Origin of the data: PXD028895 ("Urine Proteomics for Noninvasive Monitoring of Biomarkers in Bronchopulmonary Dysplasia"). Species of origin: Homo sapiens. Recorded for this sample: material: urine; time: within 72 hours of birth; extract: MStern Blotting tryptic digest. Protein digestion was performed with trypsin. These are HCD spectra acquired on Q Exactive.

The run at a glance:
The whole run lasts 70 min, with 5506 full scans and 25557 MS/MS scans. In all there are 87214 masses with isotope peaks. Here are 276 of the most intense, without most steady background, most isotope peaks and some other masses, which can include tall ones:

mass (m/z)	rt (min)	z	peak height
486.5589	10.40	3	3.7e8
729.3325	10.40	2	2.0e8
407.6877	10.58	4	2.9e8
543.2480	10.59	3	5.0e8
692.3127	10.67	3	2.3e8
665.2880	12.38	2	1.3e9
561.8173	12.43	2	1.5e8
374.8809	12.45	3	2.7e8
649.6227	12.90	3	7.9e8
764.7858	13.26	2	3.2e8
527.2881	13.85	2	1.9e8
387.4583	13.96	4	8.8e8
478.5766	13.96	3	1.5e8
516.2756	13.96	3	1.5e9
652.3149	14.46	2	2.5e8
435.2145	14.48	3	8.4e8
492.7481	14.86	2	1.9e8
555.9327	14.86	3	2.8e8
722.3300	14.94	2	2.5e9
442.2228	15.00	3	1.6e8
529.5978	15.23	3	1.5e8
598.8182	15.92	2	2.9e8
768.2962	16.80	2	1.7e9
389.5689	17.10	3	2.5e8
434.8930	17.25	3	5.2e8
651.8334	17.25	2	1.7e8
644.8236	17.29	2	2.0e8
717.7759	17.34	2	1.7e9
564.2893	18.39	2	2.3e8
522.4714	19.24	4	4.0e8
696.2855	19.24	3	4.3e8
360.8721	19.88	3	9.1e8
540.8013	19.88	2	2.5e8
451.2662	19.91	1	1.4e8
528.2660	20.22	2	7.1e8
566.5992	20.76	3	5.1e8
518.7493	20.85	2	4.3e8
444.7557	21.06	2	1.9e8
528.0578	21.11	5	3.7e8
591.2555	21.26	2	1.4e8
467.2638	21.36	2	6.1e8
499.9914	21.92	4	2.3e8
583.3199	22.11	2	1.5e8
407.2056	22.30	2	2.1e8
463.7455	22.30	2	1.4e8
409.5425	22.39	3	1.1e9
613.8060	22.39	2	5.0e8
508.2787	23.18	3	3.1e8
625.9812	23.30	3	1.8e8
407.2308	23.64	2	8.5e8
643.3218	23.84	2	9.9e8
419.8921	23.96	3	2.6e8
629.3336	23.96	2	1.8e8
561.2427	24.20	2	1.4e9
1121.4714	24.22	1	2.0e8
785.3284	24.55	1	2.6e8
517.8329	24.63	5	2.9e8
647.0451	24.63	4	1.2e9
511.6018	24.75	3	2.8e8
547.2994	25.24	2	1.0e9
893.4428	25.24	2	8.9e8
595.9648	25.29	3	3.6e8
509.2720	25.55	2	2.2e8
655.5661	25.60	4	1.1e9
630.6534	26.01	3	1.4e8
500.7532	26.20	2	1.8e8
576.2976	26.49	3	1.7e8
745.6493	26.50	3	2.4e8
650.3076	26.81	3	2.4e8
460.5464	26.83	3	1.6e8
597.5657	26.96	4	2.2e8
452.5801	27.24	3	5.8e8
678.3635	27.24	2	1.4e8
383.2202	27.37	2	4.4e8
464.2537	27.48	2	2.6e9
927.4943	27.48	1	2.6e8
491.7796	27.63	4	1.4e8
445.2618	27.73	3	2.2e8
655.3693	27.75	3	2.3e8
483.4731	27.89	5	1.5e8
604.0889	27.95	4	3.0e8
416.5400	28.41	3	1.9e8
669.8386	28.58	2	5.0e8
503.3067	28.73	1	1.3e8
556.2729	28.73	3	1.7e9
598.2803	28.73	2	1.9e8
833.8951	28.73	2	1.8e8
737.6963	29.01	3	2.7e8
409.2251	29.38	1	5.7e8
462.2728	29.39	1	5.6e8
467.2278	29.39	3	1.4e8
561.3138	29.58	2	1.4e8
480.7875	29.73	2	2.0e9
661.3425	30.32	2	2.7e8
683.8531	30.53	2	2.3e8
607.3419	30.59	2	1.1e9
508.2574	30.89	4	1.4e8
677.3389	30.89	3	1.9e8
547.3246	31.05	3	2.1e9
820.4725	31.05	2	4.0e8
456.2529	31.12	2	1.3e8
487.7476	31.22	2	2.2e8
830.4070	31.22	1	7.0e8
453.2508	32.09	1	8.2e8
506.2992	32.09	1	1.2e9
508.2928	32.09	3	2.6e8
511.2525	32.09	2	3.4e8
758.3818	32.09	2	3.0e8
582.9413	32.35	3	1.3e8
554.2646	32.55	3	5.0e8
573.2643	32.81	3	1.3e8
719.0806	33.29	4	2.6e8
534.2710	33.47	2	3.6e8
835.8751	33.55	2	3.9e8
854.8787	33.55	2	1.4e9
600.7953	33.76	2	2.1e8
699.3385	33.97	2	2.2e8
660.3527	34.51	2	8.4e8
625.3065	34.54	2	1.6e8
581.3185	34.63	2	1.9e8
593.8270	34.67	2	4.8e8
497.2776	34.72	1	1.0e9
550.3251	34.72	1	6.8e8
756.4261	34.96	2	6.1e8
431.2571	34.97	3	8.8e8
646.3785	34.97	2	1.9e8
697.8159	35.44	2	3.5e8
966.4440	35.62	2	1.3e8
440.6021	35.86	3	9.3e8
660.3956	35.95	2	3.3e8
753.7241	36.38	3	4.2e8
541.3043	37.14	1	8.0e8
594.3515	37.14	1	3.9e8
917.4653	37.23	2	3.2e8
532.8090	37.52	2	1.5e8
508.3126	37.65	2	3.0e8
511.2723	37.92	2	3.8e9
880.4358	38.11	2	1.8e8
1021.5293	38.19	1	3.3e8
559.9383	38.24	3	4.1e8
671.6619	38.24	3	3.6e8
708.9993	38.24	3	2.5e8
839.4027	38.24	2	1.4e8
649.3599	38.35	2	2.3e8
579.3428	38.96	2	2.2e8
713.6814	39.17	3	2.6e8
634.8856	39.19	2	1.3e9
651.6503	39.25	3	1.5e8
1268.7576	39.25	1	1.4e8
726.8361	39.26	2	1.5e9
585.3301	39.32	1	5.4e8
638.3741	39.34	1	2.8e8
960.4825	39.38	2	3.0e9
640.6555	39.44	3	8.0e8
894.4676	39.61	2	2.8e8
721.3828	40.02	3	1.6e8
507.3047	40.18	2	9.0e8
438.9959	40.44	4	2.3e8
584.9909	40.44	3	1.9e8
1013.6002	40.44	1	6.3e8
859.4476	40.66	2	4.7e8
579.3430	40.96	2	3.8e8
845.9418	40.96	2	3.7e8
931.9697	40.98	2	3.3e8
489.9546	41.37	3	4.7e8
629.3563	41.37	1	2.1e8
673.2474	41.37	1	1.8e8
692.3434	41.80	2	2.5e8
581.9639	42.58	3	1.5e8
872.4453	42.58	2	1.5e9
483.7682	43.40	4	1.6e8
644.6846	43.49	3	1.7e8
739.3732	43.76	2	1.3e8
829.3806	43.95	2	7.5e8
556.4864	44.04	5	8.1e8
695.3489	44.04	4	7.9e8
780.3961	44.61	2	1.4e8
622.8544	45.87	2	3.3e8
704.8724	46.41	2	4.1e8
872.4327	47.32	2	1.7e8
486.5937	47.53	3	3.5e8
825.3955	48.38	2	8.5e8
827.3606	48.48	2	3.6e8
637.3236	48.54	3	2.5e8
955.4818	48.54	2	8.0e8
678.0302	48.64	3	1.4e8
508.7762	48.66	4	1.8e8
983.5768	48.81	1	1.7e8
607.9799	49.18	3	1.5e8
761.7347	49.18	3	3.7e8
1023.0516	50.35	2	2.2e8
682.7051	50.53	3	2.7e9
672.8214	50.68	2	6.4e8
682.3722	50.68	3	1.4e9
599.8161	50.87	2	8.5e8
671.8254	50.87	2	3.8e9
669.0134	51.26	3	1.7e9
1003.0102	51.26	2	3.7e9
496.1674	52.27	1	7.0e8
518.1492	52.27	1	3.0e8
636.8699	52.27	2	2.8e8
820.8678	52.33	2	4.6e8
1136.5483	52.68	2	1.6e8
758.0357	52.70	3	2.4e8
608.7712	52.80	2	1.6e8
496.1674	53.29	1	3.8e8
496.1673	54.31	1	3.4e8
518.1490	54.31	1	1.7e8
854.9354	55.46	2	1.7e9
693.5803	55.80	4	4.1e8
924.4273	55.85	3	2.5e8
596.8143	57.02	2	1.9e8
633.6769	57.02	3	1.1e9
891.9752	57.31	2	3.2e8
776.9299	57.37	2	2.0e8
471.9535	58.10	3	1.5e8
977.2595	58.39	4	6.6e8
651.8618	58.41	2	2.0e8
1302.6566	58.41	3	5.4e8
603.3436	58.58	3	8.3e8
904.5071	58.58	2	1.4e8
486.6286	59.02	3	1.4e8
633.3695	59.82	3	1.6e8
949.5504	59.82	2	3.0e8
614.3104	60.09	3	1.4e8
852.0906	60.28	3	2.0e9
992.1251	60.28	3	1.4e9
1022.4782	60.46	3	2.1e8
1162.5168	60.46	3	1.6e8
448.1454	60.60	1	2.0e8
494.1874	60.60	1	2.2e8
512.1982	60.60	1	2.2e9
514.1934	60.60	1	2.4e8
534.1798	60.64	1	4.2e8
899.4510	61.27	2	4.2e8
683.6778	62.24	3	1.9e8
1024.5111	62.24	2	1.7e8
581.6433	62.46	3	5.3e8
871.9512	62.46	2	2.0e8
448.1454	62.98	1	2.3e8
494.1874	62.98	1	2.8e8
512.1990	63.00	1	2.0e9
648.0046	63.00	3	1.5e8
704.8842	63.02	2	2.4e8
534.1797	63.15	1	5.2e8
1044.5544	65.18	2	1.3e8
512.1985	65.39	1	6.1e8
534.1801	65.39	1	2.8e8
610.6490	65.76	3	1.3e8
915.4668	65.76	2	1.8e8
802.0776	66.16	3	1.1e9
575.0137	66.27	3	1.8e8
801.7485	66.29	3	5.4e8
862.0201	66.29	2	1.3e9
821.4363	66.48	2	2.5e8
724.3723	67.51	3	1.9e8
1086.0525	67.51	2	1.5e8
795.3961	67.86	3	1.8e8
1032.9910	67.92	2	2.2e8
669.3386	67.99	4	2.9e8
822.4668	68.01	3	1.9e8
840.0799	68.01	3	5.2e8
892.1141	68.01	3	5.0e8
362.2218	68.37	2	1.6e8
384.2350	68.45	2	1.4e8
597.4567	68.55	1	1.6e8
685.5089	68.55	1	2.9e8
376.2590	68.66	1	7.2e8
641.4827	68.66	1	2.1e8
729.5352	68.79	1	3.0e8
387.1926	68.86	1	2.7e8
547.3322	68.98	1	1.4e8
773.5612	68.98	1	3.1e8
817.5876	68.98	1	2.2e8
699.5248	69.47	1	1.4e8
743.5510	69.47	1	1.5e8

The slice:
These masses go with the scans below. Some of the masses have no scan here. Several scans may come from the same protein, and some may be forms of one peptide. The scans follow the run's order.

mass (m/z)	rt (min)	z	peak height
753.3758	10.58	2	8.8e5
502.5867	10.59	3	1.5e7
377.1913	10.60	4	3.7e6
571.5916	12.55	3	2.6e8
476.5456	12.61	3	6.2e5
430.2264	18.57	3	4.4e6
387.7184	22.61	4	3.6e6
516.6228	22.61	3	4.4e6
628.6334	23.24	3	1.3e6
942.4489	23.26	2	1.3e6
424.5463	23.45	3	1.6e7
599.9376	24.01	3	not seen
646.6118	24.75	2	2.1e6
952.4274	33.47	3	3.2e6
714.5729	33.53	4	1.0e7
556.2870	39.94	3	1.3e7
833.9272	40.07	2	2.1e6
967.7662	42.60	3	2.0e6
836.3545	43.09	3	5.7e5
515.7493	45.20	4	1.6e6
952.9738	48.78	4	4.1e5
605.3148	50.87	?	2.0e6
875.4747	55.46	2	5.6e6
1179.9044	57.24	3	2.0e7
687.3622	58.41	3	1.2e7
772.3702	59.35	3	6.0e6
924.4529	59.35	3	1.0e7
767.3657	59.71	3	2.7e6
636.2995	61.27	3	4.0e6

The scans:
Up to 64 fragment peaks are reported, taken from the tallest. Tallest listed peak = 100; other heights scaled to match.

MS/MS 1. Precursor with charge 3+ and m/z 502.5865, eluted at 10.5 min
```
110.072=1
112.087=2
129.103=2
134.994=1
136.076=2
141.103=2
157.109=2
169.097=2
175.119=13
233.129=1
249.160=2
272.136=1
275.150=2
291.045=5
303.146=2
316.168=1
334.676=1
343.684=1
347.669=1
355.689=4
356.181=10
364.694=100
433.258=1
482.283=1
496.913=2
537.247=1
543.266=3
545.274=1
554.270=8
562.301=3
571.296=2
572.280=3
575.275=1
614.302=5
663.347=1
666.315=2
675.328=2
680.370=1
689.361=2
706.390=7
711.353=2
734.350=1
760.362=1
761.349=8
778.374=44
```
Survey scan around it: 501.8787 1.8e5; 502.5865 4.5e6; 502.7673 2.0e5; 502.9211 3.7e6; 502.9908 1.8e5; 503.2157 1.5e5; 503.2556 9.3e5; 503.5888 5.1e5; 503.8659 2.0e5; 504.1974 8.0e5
Plausible peptides:
1) RYIETDPANRDR (confidence 0.99)
Source protein: Gelsolin (GSN, P06396)
Peaks accounted for: 364.694: y6 2+, 778.374: b6, 175.119: y1, 356.181: y6-NH3 2+, 554.270: int. PANRD, 761.349: b6-NH3, 614.302: y5-NH3, 355.689: y6-H2O 2+, 543.266: y4-NH3, 562.301: b4, 112.087: imm. R-NH3, 141.103: int. PA-CO, 711.353: y6-NH3, 136.076: imm. Y, 157.109: y1-H2O, 675.328: y11 2+, 666.315: b11 2+, 169.097: int. PA, 496.913: prec-NH3 3+, 303.146: b2-NH3, 663.347: b5, 272.136: y2-H2O, 433.258: b3, 545.274: b4-NH3, 537.247: y9 2+, 316.168: y5 2+, 760.362: b6-H2O

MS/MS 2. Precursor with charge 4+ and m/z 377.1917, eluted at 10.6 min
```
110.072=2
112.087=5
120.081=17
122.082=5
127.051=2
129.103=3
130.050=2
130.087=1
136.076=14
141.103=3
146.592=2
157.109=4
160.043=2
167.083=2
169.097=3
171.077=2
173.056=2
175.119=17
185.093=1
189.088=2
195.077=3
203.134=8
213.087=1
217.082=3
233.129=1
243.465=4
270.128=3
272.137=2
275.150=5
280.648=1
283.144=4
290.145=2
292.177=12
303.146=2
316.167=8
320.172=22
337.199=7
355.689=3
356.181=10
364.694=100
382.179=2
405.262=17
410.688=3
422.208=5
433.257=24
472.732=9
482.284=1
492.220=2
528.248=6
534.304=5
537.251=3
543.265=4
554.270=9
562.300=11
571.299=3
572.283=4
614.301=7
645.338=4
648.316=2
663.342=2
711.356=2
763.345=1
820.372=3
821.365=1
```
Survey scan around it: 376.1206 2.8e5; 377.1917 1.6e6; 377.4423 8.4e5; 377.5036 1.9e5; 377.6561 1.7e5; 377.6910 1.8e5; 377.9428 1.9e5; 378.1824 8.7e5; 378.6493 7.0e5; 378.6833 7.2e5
Same neutral mass as scan 1, in a different charge state and at about the same time. Shared peaks include scan 1's b3, b4, b5, y1, y5 2+, y6 2+ and y9 2+.
Plausible peptides:
1) RYIETDPANRDR (confidence 0.99)
Source protein: Gelsolin (GSN, P06396)
Peaks accounted for: 364.694: y6 2+, 433.257: b3, 320.172: b2, 405.262: a3, 175.119: y1, 136.076: imm. Y, 292.177: a2, 562.300: b4, 356.181: y6-NH3 2+, 472.732: y8 2+, 554.270: int. PANRD, 316.167: y5 2+, 614.301: y5-NH3, 528.248: y9-H2O 2+, 422.208: y7 2+, 534.304: a4, 112.087: imm. R-NH3, 543.265: y4-NH3, 243.465: y6 3+, 645.338: b5-H2O, 157.109: y1-H2O, 141.103: int. PA-CO, 537.251: y9 2+, 169.097: int. PA, 355.689: y6-H2O 2+, 217.082: int. TD, 303.146: b2-NH3, 711.356: y6-NH3, 290.145: y2, 272.137: y2-H2O, 189.088: int. TD-CO, 663.342: b5, 185.093: int. DP-CO, 280.648: y4 2+, 213.087: int. DP

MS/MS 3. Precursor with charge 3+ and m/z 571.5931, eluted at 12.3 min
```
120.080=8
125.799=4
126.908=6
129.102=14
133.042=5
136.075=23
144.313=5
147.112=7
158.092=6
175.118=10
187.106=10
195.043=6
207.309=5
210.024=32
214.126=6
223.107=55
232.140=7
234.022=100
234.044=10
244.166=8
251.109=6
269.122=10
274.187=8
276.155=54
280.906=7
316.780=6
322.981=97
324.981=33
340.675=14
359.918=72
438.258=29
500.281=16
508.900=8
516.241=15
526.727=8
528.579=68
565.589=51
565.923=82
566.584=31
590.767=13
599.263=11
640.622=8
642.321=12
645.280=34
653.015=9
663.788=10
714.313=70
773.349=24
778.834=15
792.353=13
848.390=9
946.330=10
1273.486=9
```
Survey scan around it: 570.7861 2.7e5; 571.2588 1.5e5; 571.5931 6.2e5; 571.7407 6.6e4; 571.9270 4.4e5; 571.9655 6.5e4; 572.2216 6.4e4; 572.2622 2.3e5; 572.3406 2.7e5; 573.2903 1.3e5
Plausible peptides:
1) ERTEEQMEEYRGR (confidence 0.99)
Source protein: Butyrophilin subfamily 2 member A1 (BTN2A1, Q7KYR7) (or a close relative)
Peaks accounted for: 565.923: prec-NH3 3+, 714.313: y11 2+, 528.579: y12 3+, 276.155: y4 2+, 565.589: prec-H2O 3+, 645.280: b5, 773.349: b6, 136.075: imm. Y, 516.241: b4, 340.675: y5 2+, 792.353: y12 2+, 599.263: y9 2+, 663.788: y10 2+, 175.118: y1, 269.122: b2-NH3, 232.140: y2, 158.092: y1-NH3

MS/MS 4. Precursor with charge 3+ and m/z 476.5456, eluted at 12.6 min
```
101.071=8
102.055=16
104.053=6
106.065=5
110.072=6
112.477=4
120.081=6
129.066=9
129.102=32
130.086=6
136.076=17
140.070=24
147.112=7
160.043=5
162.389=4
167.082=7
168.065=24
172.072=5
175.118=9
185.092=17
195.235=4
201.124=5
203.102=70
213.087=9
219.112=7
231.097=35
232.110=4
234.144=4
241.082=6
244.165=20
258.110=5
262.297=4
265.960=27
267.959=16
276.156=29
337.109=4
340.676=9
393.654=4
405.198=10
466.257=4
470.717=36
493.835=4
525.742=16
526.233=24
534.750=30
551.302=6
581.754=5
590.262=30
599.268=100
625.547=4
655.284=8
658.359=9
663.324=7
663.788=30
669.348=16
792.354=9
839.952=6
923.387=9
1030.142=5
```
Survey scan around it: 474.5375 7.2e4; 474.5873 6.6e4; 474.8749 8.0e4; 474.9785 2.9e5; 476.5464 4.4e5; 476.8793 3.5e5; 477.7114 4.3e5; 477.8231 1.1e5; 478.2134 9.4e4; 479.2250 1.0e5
Relative to scan 3, this peptide measures about 285.14 Da lighter. Recurring here: that scan's y1, y4 2+, y5 2+, y9 2+ and y10 2+. Shifted by that mass: that scan's b4 to 231.097 (b2 here).
Plausible peptides:
1) TEEQMEEYRGR (confidence 0.99)
Source protein: Butyrophilin subfamily 2 member A1 (BTN2A1, Q7KYR7) (or a close relative)
Peaks accounted for: 599.268: y9 2+, 203.102: a2, 470.717: y7 2+, 231.097: b2, 663.788: y10 2+, 534.750: y8 2+, 590.262: y9-H2O 2+, 276.156: y4 2+, 526.233: y8-NH3 2+, 136.076: imm. Y, 525.742: y8-H2O 2+, 102.055: imm. E, 405.198: y6 2+, 175.118: y1, 213.087: b2-H2O, 340.676: y5 2+, 792.354: y6-NH3, 101.071: imm. Q, 663.324: y5-NH3, 551.302: y4, 104.053: imm. M, 258.110: int. EQ

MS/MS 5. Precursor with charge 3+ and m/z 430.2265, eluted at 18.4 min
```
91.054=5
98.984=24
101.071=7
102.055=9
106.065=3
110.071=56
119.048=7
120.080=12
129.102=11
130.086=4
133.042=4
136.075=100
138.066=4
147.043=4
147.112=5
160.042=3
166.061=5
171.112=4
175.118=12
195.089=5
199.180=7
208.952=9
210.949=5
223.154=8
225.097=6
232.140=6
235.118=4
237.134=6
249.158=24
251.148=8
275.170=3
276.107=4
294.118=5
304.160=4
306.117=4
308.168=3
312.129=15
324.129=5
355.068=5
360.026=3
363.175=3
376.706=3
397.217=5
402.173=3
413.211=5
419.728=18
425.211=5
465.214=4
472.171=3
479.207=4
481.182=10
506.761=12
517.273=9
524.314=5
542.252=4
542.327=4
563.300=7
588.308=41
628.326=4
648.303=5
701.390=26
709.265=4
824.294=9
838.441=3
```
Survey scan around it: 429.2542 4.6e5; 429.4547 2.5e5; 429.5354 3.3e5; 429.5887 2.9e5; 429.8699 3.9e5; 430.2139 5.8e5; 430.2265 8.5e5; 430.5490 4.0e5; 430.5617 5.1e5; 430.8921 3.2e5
Plausible peptides:
1) YLSSHIANVER (confidence 0.99)
Source protein: Gelsolin (GSN, P06396)
Peaks accounted for: 136.075: imm. Y, 110.071: imm. H, 588.308: y5, 701.390: y6, 249.158: a2, 419.728: y7 2+, 312.129: int. SSH, 175.118: y1, 506.761: y9 2+, 102.055: imm. E, 517.273: y4, 251.148: int. HI, 223.154: int. HI-CO, 563.300: y10 2+, 225.097: int. SH, 294.118: int. SSH-H2O, 425.211: int. LSSH, 304.160: y2, 838.441: y7

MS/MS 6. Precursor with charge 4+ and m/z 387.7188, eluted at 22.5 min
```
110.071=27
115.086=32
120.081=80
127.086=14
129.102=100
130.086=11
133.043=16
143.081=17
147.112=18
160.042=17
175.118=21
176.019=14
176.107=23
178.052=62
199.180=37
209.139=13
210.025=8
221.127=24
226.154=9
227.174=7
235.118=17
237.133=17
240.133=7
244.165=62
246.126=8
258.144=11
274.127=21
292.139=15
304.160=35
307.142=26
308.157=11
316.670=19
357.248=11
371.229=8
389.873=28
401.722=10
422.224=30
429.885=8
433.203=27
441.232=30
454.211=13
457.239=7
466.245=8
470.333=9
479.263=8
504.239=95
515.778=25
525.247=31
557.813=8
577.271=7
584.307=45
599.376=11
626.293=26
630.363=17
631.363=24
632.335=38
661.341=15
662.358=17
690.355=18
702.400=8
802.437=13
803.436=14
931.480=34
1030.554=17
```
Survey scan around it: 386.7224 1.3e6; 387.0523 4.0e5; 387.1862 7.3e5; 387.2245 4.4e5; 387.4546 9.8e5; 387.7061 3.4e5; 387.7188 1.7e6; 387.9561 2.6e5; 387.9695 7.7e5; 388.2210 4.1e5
Plausible peptides:
1) LLGPHVEGLKAEER (confidence 0.99)
Source protein: Mesothelin (MSLN, Q13421)
Peaks accounted for: 504.239: y4, 584.307: y10 2+, 632.335: y5, 199.180: a2, 304.160: y2, 931.480: y8, 422.224: y11 3+, 441.232: y12 3+, 389.873: y10 3+, 433.203: y3, 110.071: imm. H, 515.778: y9 2+, 175.118: y1, 316.670: y5 2+, 237.133: int. HV, 1030.554: y9, 235.118: int. PH, 292.139: int. GPH, 661.341: y12 2+, 803.436: b8, 802.437: y7, 209.139: int. HV-CO, 308.157: y5-NH3 2+, 401.722: y7 2+, 466.245: y8 2+, 457.239: y8-H2O 2+, 227.174: b2

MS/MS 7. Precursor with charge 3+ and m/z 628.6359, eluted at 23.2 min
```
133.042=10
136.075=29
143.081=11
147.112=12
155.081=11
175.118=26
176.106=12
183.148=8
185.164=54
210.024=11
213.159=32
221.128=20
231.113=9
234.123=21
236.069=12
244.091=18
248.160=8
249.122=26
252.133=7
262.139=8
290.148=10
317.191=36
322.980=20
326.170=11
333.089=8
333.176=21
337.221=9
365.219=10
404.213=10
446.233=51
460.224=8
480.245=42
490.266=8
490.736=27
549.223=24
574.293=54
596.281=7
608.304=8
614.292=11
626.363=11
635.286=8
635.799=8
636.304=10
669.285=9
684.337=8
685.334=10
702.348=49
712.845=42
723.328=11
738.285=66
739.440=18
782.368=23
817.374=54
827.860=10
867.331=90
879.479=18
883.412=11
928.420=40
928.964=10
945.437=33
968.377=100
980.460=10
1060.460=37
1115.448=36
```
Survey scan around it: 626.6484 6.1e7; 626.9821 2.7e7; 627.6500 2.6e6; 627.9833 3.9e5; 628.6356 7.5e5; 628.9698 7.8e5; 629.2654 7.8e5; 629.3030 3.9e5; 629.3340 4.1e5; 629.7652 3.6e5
Plausible peptides:
1) LVSC(+57.02)PGPLDQDQQEAAR (confidence 0.99)
Source protein: Mesothelin (MSLN, Q13421)
Peaks accounted for: 185.164: a2, 817.374: y7, 574.293: y5, 446.233: y4, 702.348: y6, 712.845: y13 2+, 480.245: int. PGPLD, 1060.460: y9, 317.191: y3, 945.437: y8, 213.159: b2, 175.118: y1, 614.292: b6, 326.170: int. PLD, 636.304: y11 2+ isotope, 827.860: y15-NH3 2+, 133.042: imm. C(cam), 635.799: y11 2+, 684.337: y6-H2O, 608.304: int. PGPLDQ, 460.224: b4, 252.133: int. PGP, 596.281: b6-H2O

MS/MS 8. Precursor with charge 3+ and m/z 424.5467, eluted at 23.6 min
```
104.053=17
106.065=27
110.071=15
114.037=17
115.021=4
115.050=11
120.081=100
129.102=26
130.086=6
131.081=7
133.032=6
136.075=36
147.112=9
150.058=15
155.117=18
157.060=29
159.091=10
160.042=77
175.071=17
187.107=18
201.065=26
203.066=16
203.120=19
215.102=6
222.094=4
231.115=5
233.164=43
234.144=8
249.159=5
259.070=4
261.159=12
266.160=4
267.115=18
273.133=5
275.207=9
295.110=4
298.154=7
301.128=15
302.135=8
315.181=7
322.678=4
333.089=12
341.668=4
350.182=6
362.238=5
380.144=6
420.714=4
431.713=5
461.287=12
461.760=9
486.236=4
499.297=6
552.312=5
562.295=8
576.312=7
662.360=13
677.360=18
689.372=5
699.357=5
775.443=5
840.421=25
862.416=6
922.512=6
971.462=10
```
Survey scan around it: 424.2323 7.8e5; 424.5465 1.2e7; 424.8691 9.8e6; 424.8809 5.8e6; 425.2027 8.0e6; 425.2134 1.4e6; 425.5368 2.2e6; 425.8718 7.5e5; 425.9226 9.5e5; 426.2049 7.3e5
Plausible peptides:
1) SDFQDIFGKSK (confidence 0.70)
2) other (confidence 0.30)
Source protein: Villin-like protein (VILL, O15195), if the peptide is right
Peaks accounted for: 120.081: imm. F, 129.102: y1-H2O, 175.071: a2, 203.066: b2, 147.112: y1, 234.144: y2, 130.086: y1-NH3, 362.238: y3

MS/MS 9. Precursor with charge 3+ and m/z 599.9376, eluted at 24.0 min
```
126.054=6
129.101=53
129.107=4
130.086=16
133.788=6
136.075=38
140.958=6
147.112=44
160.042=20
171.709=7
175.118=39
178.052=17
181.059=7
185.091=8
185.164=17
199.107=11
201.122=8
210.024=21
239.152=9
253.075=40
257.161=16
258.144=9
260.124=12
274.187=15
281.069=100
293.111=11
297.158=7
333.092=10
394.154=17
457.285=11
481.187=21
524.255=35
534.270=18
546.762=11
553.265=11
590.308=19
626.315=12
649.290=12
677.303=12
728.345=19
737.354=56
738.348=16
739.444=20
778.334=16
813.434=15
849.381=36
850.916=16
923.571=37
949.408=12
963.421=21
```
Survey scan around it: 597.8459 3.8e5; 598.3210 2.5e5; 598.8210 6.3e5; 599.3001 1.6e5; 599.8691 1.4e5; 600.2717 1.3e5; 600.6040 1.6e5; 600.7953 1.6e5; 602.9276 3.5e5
Plausible peptides:
1) C(+39.99)HLSPEKNAEDMEVR (confidence 0.75)
2) other (confidence 0.25)
Source protein: Butyrophilin subfamily 2 member A1 (BTN2A1, Q7KYR7) (or a close relative), if the peptide is right
Peaks accounted for: 281.069: b2, 253.075: a2, 175.118: y1, 849.381: y7, 963.421: y8, 481.187: b4, 534.270: y4, 394.154: b3, 778.334: y6, 257.161: y2-NH3, 274.187: y2, 649.290: y5, 949.408: b8

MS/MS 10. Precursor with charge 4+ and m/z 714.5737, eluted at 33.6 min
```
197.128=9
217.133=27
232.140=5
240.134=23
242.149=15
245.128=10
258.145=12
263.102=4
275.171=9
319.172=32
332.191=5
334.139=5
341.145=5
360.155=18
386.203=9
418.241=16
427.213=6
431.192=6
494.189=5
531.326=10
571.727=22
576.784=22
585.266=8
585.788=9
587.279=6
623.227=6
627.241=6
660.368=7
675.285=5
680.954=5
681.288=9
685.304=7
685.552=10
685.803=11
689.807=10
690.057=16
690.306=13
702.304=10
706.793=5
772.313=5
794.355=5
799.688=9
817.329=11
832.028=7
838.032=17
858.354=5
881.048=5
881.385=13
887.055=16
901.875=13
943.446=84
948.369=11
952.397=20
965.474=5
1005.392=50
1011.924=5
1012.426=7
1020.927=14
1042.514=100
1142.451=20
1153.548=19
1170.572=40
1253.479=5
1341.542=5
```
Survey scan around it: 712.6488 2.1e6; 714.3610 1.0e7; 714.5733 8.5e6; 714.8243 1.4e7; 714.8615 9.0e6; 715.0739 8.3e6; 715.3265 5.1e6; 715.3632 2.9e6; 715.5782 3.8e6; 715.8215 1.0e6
Plausible peptides:
1) VPFDAATLHTSTAMAAQHGMDDD(-18.01)GTGQK (confidence 0.55)
2) VPFDAATLHTSTAMAAQHGMDDDGT(-18.01)GQK (confidence 0.15)
3) VPFDAATLHTSTAMAAQHGMDD(-18.01)DGTGQK (confidence 0.10)
4) other (confidence 0.20)
The fragments leave the site open.
Source protein: Gelsolin (GSN, P06396)
Peaks accounted for (first sequence): 1005.392: y10, 571.727: y11 2+, 1142.451: y11, 952.397: y19 2+, 360.155: int. PFD, 838.032: y25 3+, 887.055: y26 3+, 690.057: y27 4+ isotope, 1020.927: y20 2+, 690.306: y27 4+ 2nd isotope, 901.875: y18 2+, 258.145: y2-NH3, 817.329: y8, 948.369: y9, 689.807: y27 4+, 702.304: y7, 275.171: y2, 799.688: y24 3+, 197.128: b2, 681.288: y20 3+ isotope, 1012.426: y20-NH3 2+, 431.192: int. PFDA, 627.241: y12-NH3 2+, 587.279: y6, 706.793: y14 2+, 334.139: int. FDA, 1341.542: y13, 494.189: y10-H2O 2+, 680.954: y20 3+, 772.313: y15 2+, 858.354: y17 2+, 1253.479: y12-NH3, 1011.924: y20-H2O 2+, 332.191: y3

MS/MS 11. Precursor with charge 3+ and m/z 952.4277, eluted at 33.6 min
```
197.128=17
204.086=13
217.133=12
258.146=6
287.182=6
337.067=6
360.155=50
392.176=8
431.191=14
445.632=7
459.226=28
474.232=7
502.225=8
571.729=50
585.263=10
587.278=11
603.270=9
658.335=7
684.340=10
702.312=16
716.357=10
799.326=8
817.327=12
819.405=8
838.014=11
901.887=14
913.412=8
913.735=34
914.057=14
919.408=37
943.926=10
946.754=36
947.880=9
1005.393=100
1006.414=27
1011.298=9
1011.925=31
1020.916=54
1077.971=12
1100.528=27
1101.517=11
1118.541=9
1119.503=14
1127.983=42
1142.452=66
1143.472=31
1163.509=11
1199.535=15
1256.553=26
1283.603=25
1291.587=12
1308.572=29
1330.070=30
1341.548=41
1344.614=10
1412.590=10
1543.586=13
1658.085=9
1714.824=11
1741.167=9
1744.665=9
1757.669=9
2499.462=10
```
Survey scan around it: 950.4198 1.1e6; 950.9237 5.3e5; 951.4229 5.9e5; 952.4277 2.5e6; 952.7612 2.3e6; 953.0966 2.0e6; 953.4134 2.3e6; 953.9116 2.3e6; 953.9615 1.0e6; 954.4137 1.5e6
Plausible peptides:
1) VPFDAATLHTSTAMAAQHGMDDD(-18.01)GTGQK (confidence 0.60)
2) VPFDAATLHTSTAMAAQHGMDDDGT(-18.01)GQK (confidence 0.20)
3) VPFDAATLHTSTAMAAQHGMDD(-18.01)DGTGQK (confidence 0.10)
4) other (confidence 0.10)
The fragments leave the site open.
Source protein: Gelsolin (GSN, P06396)
Peaks accounted for (first sequence): 1005.393: y10, 1142.452: y11, 1020.916: y20 2+, 571.729: y11 2+, 360.155: int. PFD, 1127.983: y22 2+, 1341.548: y13, 919.408: y27 3+, 946.754: prec-NH3 3+, 1011.925: y20-H2O 2+, 1330.070: y26 2+, 459.226: b4, 1256.553: y25 2+, 197.128: b2, 702.312: y7, 431.191: int. PFDA, 1119.503: y22-NH3 2+, 901.887: y18 2+, 817.327: y8, 587.278: y6, 1163.509: y23 2+, 684.340: b7-H2O, 1412.590: y14, 799.326: y8-H2O, 502.225: int. PFDAA, 258.146: y2-NH3

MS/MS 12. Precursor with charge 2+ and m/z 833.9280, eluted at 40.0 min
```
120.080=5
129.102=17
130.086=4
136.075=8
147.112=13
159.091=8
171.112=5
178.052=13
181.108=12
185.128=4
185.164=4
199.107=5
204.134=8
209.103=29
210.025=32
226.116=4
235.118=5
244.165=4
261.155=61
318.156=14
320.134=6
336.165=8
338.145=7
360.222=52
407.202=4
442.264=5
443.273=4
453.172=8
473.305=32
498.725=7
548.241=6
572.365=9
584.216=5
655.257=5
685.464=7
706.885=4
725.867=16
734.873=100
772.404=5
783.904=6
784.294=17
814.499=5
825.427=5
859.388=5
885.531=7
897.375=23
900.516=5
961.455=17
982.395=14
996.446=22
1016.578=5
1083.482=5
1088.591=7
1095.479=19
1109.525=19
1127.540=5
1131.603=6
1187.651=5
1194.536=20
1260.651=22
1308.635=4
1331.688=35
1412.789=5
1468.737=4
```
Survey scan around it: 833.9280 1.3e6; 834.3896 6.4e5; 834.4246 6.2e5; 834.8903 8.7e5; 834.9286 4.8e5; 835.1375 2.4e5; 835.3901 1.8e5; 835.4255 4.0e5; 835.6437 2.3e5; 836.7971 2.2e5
Plausible peptides:
1) TPHAEDMAELVIVGGK (confidence 0.99)
Source protein: Cadherin-13 (CDH13, P55290)
Peaks accounted for: 734.873: y14 2+, 261.155: y3, 360.222: y4, 1331.688: y13, 473.305: y5, 209.103: int. HA, 1260.651: y12, 1194.536: b11, 1095.479: b10, 129.102: y1-H2O, 725.867: y14-H2O 2+, 982.395: b9, 318.156: b3-H2O, 147.112: y1, 181.108: int. HA-CO, 204.134: y2, 453.172: int. HAED, 336.165: b3, 685.464: y7, 885.531: y9, 338.145: int. HAE, 1131.603: y11, 320.134: int. HAE-H2O, 548.241: b10 2+, 1016.578: y10, 199.107: b2, 235.118: int. PH, 171.112: a2, 814.499: y8, 1468.737: y14, 130.086: y1-NH3, 407.202: b4, 443.273: y9 2+

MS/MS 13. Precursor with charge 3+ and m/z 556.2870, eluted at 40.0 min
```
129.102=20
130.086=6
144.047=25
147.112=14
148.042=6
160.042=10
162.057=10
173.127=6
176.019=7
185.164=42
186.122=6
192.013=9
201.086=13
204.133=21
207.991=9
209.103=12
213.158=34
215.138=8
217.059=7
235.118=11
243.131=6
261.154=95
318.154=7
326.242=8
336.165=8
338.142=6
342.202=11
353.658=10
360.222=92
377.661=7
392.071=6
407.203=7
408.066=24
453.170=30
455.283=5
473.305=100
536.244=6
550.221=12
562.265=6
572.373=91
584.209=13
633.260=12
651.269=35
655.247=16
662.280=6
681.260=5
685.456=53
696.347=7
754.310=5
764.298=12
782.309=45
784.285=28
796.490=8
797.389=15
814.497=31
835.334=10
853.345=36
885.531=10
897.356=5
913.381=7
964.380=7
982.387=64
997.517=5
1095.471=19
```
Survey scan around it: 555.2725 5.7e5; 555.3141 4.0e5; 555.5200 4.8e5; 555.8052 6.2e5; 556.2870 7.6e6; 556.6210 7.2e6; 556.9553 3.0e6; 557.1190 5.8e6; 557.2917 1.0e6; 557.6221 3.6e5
The same neutral mass as scan 12, at another charge and at about the same time. Recurring here: that scan's y1, y2, y3, y4, y5, y7, y8 and y9.
Plausible peptides:
1) TPHAEDMAELVIVGGK (confidence 0.99)
Source protein: Cadherin-13 (CDH13, P55290)
Peaks accounted for: 473.305: y5, 261.154: y3, 360.222: y4, 572.373: y6, 982.387: b9, 685.456: y7, 782.309: b7, 185.164: int. LV-CO, 853.345: b8, 651.269: b6, 213.158: int. LV, 814.497: y8, 453.170: int. HAED, 204.133: y2, 129.102: y1-H2O, 1095.471: b10, 147.112: y1, 201.086: int. AE, 209.103: int. HA, 764.298: b7-H2O, 633.260: b6-H2O, 550.221: int. PHAED, 342.202: int. ELV, 235.118: int. PH, 835.334: b8-H2O, 885.531: y9, 796.490: y8-H2O, 326.242: int. LVI, 215.138: int. EL-CO, 336.165: b3, 964.380: b9-H2O, 318.154: b3-H2O, 407.203: b4, 243.131: int. EL, 186.122: y2-H2O, 536.244: b5, 130.086: y1-NH3, 338.142: int. HAE, 681.260: int. PHAEDM, 754.310: a7, 455.283: int. ELVI

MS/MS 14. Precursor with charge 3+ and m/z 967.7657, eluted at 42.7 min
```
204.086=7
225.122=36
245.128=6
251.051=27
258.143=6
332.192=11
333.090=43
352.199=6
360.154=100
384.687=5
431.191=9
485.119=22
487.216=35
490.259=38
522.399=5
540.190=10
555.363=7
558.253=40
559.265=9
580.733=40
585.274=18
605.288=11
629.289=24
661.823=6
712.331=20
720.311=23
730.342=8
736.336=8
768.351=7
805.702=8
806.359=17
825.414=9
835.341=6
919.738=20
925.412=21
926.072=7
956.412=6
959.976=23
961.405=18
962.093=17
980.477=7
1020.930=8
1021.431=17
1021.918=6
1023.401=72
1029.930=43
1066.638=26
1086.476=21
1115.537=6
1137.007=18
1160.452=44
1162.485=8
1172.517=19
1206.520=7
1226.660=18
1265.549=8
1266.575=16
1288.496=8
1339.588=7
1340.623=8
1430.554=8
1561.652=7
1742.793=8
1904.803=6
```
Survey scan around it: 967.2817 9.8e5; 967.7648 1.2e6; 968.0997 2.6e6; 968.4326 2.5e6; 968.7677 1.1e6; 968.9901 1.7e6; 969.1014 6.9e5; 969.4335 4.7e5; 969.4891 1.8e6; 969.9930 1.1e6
Plausible peptides:
1) (+27.99)-VPFDAATLHTSTAMAAQHGMDDDGTGQK (confidence 0.85)
2) other (confidence 0.15)
Source protein: Gelsolin (GSN, P06396)
Peaks accounted for: 360.154: int. PFD, 1023.401: y10, 1160.452: y11, 1029.930: y20 2+, 558.253: b5, 580.733: y11 2+, 490.259: y5, 225.122: b2, 487.216: b4, 629.289: b6, 720.311: y7, 1086.476: y21 2+, 925.412: y27 3+, 712.331: b7-H2O, 1172.517: y23 2+, 961.405: y19 2+, 1137.007: y22 2+, 1021.431: y20-NH3 2+, 962.093: prec-NH3 3+, 332.192: y3, 605.288: y6, 825.414: b8-H2O, 431.191: int. PFDA, 730.342: b7, 1265.549: y25 2+, 736.336: b14 2+, 1020.930: y20-H2O 2+, 1340.623: b13, 1561.652: y15, 980.477: b9, 1206.520: b23 2+, 352.199: int. TLH, 835.341: y8, 661.823: b13-H2O 2+, 258.143: y2-NH3, 245.128: int. PF

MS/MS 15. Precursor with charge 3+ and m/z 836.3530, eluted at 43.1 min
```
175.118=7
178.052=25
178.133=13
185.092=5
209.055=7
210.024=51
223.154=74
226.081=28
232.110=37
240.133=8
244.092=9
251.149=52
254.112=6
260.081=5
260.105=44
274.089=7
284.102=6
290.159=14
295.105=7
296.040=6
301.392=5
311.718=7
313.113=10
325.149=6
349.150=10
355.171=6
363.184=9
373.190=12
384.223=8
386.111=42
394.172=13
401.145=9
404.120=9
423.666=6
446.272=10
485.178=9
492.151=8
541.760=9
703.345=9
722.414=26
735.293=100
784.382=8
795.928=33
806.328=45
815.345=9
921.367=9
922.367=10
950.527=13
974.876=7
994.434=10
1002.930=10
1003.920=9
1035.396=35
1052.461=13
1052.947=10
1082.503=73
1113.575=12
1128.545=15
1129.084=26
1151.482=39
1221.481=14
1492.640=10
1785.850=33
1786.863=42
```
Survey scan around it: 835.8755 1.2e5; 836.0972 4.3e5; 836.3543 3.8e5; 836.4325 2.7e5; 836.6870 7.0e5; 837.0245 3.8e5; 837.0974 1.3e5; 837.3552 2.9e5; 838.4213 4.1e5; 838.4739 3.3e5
Plausible peptides:
1) ENC(+57.02)VMMLHTGLWNDAPC(+57.02)DSEK (confidence 0.99)
Source protein: C-type lectin domain family 4 member G (CLEC4G, Q6UXB4)
Peaks accounted for: 735.293: y6, 806.328: y7, 386.111: b3-H2O, 1035.396: y9, 226.081: b2-H2O, 1221.481: y10, 1052.461: y18 2+, 1002.930: y17 2+, 1492.640: y13, 922.367: y8 isotope, 363.184: y3, 921.367: y8, 244.092: b2, 485.178: b4-H2O, 404.120: b3, 815.345: y14 2+

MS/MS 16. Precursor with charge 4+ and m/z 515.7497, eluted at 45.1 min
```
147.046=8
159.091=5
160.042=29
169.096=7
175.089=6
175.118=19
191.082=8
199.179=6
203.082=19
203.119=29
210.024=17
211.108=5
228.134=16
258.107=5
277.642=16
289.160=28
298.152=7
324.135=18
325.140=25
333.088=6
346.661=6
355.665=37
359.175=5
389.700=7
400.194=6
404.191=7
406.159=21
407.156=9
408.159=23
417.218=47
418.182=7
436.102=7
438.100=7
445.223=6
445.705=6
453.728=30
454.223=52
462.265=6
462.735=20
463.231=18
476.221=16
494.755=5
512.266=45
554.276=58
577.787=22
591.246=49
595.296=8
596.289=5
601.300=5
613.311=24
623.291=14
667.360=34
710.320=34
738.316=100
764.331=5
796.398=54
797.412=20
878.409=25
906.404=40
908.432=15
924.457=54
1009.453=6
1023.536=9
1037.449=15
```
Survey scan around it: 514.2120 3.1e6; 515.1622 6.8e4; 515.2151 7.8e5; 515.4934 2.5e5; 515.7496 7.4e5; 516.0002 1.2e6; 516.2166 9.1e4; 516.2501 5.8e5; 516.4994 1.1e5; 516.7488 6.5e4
Plausible peptides:
1) DGFRDFPAMVQELHQGGR (confidence 0.99)
Source protein: Lysosomal alpha-glucosidase (GAA, P10253)
Peaks accounted for: 738.316: b6, 554.276: y5, 796.398: y7, 924.457: y8, 454.223: y8-NH3 2+, 591.246: b5, 417.218: y4, 512.266: y9 2+, 906.404: b8, 710.320: a6, 667.360: y6, 453.728: y8-H2O 2+, 289.160: y3, 878.409: a8, 613.311: y11 2+, 577.787: y10 2+, 462.735: y8 2+, 203.082: int. AM, 175.118: y1, 277.642: y5 2+, 228.134: int. VQ, 476.221: b4, 1037.449: b9, 1023.536: y9, 169.096: int. PA, 389.700: y7-H2O 2+, 418.182: b7 2+, 175.089: int. AM-CO, 400.194: y4-NH3, 1009.453: a9, 359.175: int. MVQ, 258.107: int. QE

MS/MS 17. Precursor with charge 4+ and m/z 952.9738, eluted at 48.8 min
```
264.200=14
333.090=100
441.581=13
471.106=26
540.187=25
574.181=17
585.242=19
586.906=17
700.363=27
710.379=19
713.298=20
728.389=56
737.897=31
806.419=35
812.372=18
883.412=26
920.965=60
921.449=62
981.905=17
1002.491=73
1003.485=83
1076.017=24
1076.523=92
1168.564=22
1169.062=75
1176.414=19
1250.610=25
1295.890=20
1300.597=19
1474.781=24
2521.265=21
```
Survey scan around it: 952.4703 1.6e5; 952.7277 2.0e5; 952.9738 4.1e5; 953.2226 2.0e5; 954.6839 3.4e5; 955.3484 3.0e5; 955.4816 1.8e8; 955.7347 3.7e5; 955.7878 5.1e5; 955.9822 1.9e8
Plausible peptides:
1) IEGSNKVPVDPATYGQFYGGDSYIILYNYRHGGR selected as M+2 (confidence 0.60)
2) other (confidence 0.40)
Source protein: Gelsolin (GSN, P06396), if the peptide is right
Peaks accounted for: 1076.523: y18 2+ isotope, 1003.485: b19-H2O 2+, 1169.062: y20 2+ isotope, 1002.491: y17 2+, 920.965: y16 2+, 728.389: b7, 806.419: y13 2+, 1076.017: y18 2+, 1168.564: y20 2+, 1300.597: y22 2+, 710.379: b7-H2O

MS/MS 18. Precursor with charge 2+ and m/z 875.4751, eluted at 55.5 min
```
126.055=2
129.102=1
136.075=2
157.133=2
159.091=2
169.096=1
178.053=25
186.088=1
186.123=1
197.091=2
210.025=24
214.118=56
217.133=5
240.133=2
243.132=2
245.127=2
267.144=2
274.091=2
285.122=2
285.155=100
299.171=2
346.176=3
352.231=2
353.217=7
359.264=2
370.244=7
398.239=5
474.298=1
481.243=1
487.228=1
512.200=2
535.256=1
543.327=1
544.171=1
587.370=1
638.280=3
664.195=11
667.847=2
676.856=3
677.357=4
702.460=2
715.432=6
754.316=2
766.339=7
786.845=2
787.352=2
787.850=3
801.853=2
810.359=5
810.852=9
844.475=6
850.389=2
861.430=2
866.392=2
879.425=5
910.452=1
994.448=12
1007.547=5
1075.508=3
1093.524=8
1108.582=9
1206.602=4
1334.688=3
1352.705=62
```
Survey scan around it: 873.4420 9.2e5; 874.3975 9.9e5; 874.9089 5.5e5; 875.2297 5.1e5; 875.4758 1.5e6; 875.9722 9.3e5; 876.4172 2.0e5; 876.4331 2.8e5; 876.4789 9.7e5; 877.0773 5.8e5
Plausible peptides:
1) VNAIPFTYEQLDVLK (confidence 0.99)
Source protein: Mesothelin (MSLN, Q13421)
Peaks accounted for: 285.155: b3, 1352.705: y11, 214.118: b2, 1108.582: y9, 370.244: a4, 766.339: int. PFTYEQ, 844.475: y7, 715.432: y6, 398.239: b4, 1007.547: y8, 217.133: int. PF-CO, 677.357: y11 2+ isotope, 346.176: int. PFT, 1334.688: y11-H2O, 676.856: y11 2+, 638.280: int. PFTYE, 245.127: int. PF, 667.847: y11-H2O 2+, 197.091: b2-NH3, 136.075: imm. Y, 299.171: int. NAI, 267.144: b3-H2O, 359.264: y3, 129.102: y1-H2O, 587.370: y5, 186.088: int. NA, 186.123: a2

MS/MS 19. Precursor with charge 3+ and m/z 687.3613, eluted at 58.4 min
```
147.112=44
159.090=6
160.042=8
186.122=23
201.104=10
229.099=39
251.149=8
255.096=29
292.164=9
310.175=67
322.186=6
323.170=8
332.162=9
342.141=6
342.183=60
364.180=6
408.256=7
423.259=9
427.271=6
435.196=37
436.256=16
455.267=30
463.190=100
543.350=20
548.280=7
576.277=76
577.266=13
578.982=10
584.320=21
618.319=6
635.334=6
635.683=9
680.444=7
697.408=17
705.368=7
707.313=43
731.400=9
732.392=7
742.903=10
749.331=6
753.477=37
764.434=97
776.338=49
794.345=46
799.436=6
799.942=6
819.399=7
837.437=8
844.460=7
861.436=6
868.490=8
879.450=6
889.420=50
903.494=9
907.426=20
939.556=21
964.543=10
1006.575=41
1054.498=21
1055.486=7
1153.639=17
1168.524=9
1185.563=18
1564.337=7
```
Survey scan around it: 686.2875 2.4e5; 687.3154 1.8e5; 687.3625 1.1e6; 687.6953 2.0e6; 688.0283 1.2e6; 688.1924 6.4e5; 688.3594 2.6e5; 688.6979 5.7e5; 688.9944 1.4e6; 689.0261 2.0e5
Plausible peptides:
1) (+27.99)-EPAHLMSLFGGKPMIIYK (confidence 0.90)
Source protein: Gelsolin (GSN, P06396)
Peaks accounted for: 463.190: b4, 764.434: y6, 576.277: b5, 310.175: y2, 342.183: int. PMI, 889.420: b8-H2O, 776.338: b7-H2O, 794.345: b7, 147.112: y1, 707.313: b6, 1006.575: y9, 229.099: int. PM, 435.196: a4, 455.267: int. PMII, 255.096: b2, 186.122: int. GK, 1054.498: b9, 907.426: b8, 1153.639: y10, 742.903: y13 2+, 201.104: int. PM-CO, 578.982: y15 3+, 292.164: y2-H2O, 1168.524: b11, 423.259: y3, 903.494: y16 2+, 332.162: int. LMS, 251.149: int. HL, 548.280: a5, 819.399: b15 2+, 799.942: y14 2+ isotope, 799.436: y14 2+, 322.186: int. AHL

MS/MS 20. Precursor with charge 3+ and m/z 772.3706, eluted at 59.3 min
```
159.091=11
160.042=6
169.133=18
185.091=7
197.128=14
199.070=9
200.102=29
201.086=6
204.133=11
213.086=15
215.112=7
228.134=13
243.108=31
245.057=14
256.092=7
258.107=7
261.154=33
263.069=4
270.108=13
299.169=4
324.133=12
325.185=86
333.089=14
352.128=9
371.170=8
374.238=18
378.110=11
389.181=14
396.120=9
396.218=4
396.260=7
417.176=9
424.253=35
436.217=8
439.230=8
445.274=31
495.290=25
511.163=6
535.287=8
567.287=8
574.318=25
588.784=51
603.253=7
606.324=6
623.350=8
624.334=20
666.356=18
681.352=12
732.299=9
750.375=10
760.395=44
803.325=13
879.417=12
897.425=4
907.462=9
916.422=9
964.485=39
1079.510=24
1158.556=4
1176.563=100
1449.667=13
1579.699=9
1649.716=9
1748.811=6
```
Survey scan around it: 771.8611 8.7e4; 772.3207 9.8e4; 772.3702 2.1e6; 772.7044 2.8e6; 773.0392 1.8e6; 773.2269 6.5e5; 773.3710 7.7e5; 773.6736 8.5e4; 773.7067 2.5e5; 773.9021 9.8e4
Plausible peptides:
1) (+43.01)-AQPVQVAEGSEPDGFWEALGGK (confidence 0.80)
2) other (confidence 0.20)
Source protein: Gelsolin (GSN, P06396), if the peptide is right
Peaks accounted for: 1176.563: y11, 325.185: int. QPV, 588.784: y11 2+, 760.395: y7, 964.485: y9, 424.253: int. PVQV, 261.154: y3, 445.274: y5, 243.108: b2, 574.318: y6, 495.290: int. PVQVA, 1079.510: y10, 624.334: int. PVQVAE, 169.133: int. PV-CO, 666.356: b6, 374.238: y4, 213.086: int. PD, 197.128: int. PV, 228.134: int. VQ, 1449.667: y14, 270.108: int. PDG, 159.091: imm. W, 204.133: y2, 417.176: int. PDGF, 732.299: int. PDGFWE, 907.462: y8, 567.287: b5, 439.230: b4, 603.253: int. PDGFW, 185.091: int. PD-CO, 215.112: a2, 258.107: int. AEG, 201.086: int. AE, 1748.811: y17, 1158.556: y11-H2O, 299.169: int. QVA

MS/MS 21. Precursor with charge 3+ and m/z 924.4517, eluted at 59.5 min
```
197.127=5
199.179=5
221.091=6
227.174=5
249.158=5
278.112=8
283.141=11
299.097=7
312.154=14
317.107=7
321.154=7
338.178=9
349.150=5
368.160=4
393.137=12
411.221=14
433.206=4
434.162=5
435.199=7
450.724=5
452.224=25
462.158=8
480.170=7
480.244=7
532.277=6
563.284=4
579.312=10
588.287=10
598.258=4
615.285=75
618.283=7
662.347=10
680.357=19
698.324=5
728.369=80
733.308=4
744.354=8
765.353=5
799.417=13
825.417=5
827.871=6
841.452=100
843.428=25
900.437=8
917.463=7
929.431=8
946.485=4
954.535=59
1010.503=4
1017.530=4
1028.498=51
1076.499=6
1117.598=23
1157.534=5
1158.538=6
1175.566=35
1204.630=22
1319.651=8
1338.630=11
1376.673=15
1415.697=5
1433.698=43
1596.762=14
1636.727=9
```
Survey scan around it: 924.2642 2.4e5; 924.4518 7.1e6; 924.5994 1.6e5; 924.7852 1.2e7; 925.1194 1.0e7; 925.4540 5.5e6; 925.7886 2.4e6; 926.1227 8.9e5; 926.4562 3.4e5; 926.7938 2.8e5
Plausible peptides:
1) VPVDPATYGQFYGGDSYIILYNYR (confidence 0.95)
Source protein: Gelsolin (GSN, P06396)
Peaks accounted for: 841.452: y6, 728.369: y5, 615.285: y4, 954.535: y7, 1028.498: b10, 1433.698: y12, 1175.566: b11, 452.224: y3, 1117.598: y8, 1204.630: y9, 680.357: b7, 1376.673: y11, 312.154: int. PVD, 1596.762: y13, 411.221: b4, 393.137: int. YGGD, 1338.630: b12, 662.347: b7-H2O, 579.312: b6, 338.178: y2, 1636.727: b16-H2O, 900.437: b9, 1319.651: y10, 278.112: int. YN, 321.154: y2-NH3, 618.283: int. PATYGQ, 480.244: int. PVDPA, 435.199: y3-NH3, 317.107: int. GGDS, 221.091: int. YG, 1158.538: b11-NH3, 197.127: b2, 349.150: int. YGQ, 1415.697: y12-H2O, 825.417: b8-H2O, 227.174: int. II, 199.179: int. II-CO, 598.258: y4-NH3, 433.206: int. PATY, 368.160: int. FYG

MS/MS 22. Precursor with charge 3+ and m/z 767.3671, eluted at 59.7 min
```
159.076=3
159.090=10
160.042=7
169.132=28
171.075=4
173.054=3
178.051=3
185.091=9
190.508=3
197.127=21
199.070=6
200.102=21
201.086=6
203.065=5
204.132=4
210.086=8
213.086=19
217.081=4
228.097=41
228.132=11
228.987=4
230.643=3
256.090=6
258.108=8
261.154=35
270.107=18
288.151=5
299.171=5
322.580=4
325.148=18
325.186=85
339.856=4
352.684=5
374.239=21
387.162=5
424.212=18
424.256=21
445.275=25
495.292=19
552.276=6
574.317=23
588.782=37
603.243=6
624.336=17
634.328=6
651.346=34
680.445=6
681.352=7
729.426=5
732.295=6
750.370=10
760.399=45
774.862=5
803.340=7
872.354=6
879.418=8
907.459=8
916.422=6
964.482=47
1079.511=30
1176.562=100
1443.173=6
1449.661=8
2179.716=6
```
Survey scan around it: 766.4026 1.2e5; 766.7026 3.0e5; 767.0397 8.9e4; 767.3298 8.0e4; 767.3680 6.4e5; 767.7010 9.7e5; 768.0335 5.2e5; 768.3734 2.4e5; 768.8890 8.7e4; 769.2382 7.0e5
Plausible peptides:
1) (+27.99)-AQPVQVAEGSEPDGFWEALGGK (confidence 0.85)
2) other (confidence 0.15)
Source protein: Gelsolin (GSN, P06396)
Peaks accounted for: 1176.562: y11, 325.186: int. QPV, 964.482: y9, 760.399: y7, 228.097: b2, 588.782: y11 2+, 261.154: y3, 651.346: b6, 1079.511: y10, 169.132: int. PV-CO, 445.275: y5, 574.317: y6, 197.127: int. PV, 200.102: a2, 374.239: y4, 424.256: int. PVQV, 495.292: int. PVQVA, 213.086: int. PD, 270.107: int. PDG, 325.148: b3, 424.212: b4, 624.336: int. PVQVAE, 228.132: int. VQ, 159.090: imm. W, 185.091: int. PD-CO, 1449.661: y14, 210.086: b2-H2O, 907.459: y8, 258.108: int. AEG, 552.276: b5, 732.295: int. PDGFWE, 201.086: int. AE, 199.070: int. SE-H2O, 299.171: int. QVA, 387.162: int. WEA, 217.081: int. SE, 204.132: y2, 173.054: int. DG

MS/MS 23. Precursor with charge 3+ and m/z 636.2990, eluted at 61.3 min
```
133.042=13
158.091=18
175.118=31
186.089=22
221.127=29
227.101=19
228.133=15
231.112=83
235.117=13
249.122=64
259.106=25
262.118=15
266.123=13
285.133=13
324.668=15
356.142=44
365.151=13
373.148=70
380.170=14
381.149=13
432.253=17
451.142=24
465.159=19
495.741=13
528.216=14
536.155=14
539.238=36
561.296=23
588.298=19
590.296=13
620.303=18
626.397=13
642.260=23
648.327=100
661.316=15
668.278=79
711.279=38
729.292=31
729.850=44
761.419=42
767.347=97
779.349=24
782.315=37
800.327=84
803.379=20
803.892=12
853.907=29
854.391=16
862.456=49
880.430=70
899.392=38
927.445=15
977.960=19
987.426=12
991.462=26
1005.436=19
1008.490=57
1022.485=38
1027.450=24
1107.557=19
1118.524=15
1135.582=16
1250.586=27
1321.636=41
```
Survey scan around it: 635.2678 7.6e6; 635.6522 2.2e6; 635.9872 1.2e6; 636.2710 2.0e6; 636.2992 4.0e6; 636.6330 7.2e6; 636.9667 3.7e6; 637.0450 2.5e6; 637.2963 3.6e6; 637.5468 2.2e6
Plausible peptides:
1) HQDFNSAVQLVENFCR (confidence 0.99)
Source protein: Prothrombin (F2, P00734)
Peaks accounted for: 767.347: y6, 800.327: b7, 668.278: y5, 880.430: y7, 1008.490: y8, 356.142: b6-H2O 2+, 711.279: b6-H2O, 899.392: b8, 782.315: b7-H2O, 539.238: y4, 175.118: y1, 729.292: b6, 991.462: y8-NH3, 1027.450: b9, 642.260: b5, 1107.557: y9, 158.091: y1-NH3, 620.303: b11 2+, 228.133: int. VQ, 262.118: int. FN, 528.216: b4, 381.149: b3, 266.123: b2, 495.741: y8-H2O 2+, 365.151: b6 2+

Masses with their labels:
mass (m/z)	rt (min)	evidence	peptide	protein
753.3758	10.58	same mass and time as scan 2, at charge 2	RYIETDPANRDR	GSN
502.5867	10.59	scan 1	RYIETDPANRDR	GSN
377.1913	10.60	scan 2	RYIETDPANRDR	GSN
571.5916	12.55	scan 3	ERTEEQMEEYRGR	BTN2A1 (or a close relative)
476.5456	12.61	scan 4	TEEQMEEYRGR	BTN2A1 (or a close relative)
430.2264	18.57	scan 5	YLSSHIANVER	GSN
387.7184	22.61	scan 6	LLGPHVEGLKAEER	MSLN
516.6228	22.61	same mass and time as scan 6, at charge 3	LLGPHVEGLKAEER	MSLN
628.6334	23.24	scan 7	LVSC(+57.02)PGPLDQDQQEAAR	MSLN
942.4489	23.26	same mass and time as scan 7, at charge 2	LVSC(+57.02)PGPLDQDQQEAAR	MSLN
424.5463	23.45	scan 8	SDFQDIFGKSK (uncertain)	VILL, if the peptide is right
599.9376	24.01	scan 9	C(+39.99)HLSPEKNAEDMEVR (uncertain)	BTN2A1 (or a close relative), if the peptide is right
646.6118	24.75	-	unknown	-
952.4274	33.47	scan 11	VPFDAATLHTSTAMAAQHGMDDD(-18.01)GTGQK (site uncertain)	GSN
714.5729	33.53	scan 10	VPFDAATLHTSTAMAAQHGMDDD(-18.01)GTGQK (site uncertain)	GSN
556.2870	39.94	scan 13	TPHAEDMAELVIVGGK	CDH13
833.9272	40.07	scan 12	TPHAEDMAELVIVGGK	CDH13
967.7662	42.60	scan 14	(+27.99)-VPFDAATLHTSTAMAAQHGMDDDGTGQK	GSN
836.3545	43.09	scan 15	ENC(+57.02)VMMLHTGLWNDAPC(+57.02)DSEK	CLEC4G
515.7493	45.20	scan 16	DGFRDFPAMVQELHQGGR	GAA
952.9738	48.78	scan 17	IEGSNKVPVDPATYGQFYGGDSYIILYNYRHGGR selected as M+2 (uncertain)	GSN, if the peptide is right
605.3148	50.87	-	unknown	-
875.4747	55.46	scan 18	VNAIPFTYEQLDVLK	MSLN
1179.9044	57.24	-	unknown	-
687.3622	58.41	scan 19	(+27.99)-EPAHLMSLFGGKPMIIYK	GSN
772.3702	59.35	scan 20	(+43.01)-AQPVQVAEGSEPDGFWEALGGK (uncertain)	GSN, if the peptide is right
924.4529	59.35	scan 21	VPVDPATYGQFYGGDSYIILYNYR	GSN
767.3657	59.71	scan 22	(+27.99)-AQPVQVAEGSEPDGFWEALGGK	GSN
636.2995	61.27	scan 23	HQDFNSAVQLVENFCR	F2

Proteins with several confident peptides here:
- Scans 1, 2, 5, 10, 11, 14, 19, 21 and 22: 6 peptides of Gelsolin (GSN, P06396). These scans cover residues 409-447, 458-481, 531-548, 627-648 and 729-740 of its 782 residues. Scans 17 and 20 may belong here too.
- Scans 3 and 4: 2 peptides of Butyrophilin subfamily 2 member A1 (BTN2A1, Q7KYR7). These scans cover residues 83-95 of its 527 residues. Each could also come from a close relative. Scan 9 may belong here too.
- Scans 6, 7 and 18: 3 peptides of Mesothelin (MSLN, Q13421). These scans cover residues 208-224, 339-353 and 550-563 of its 630 residues.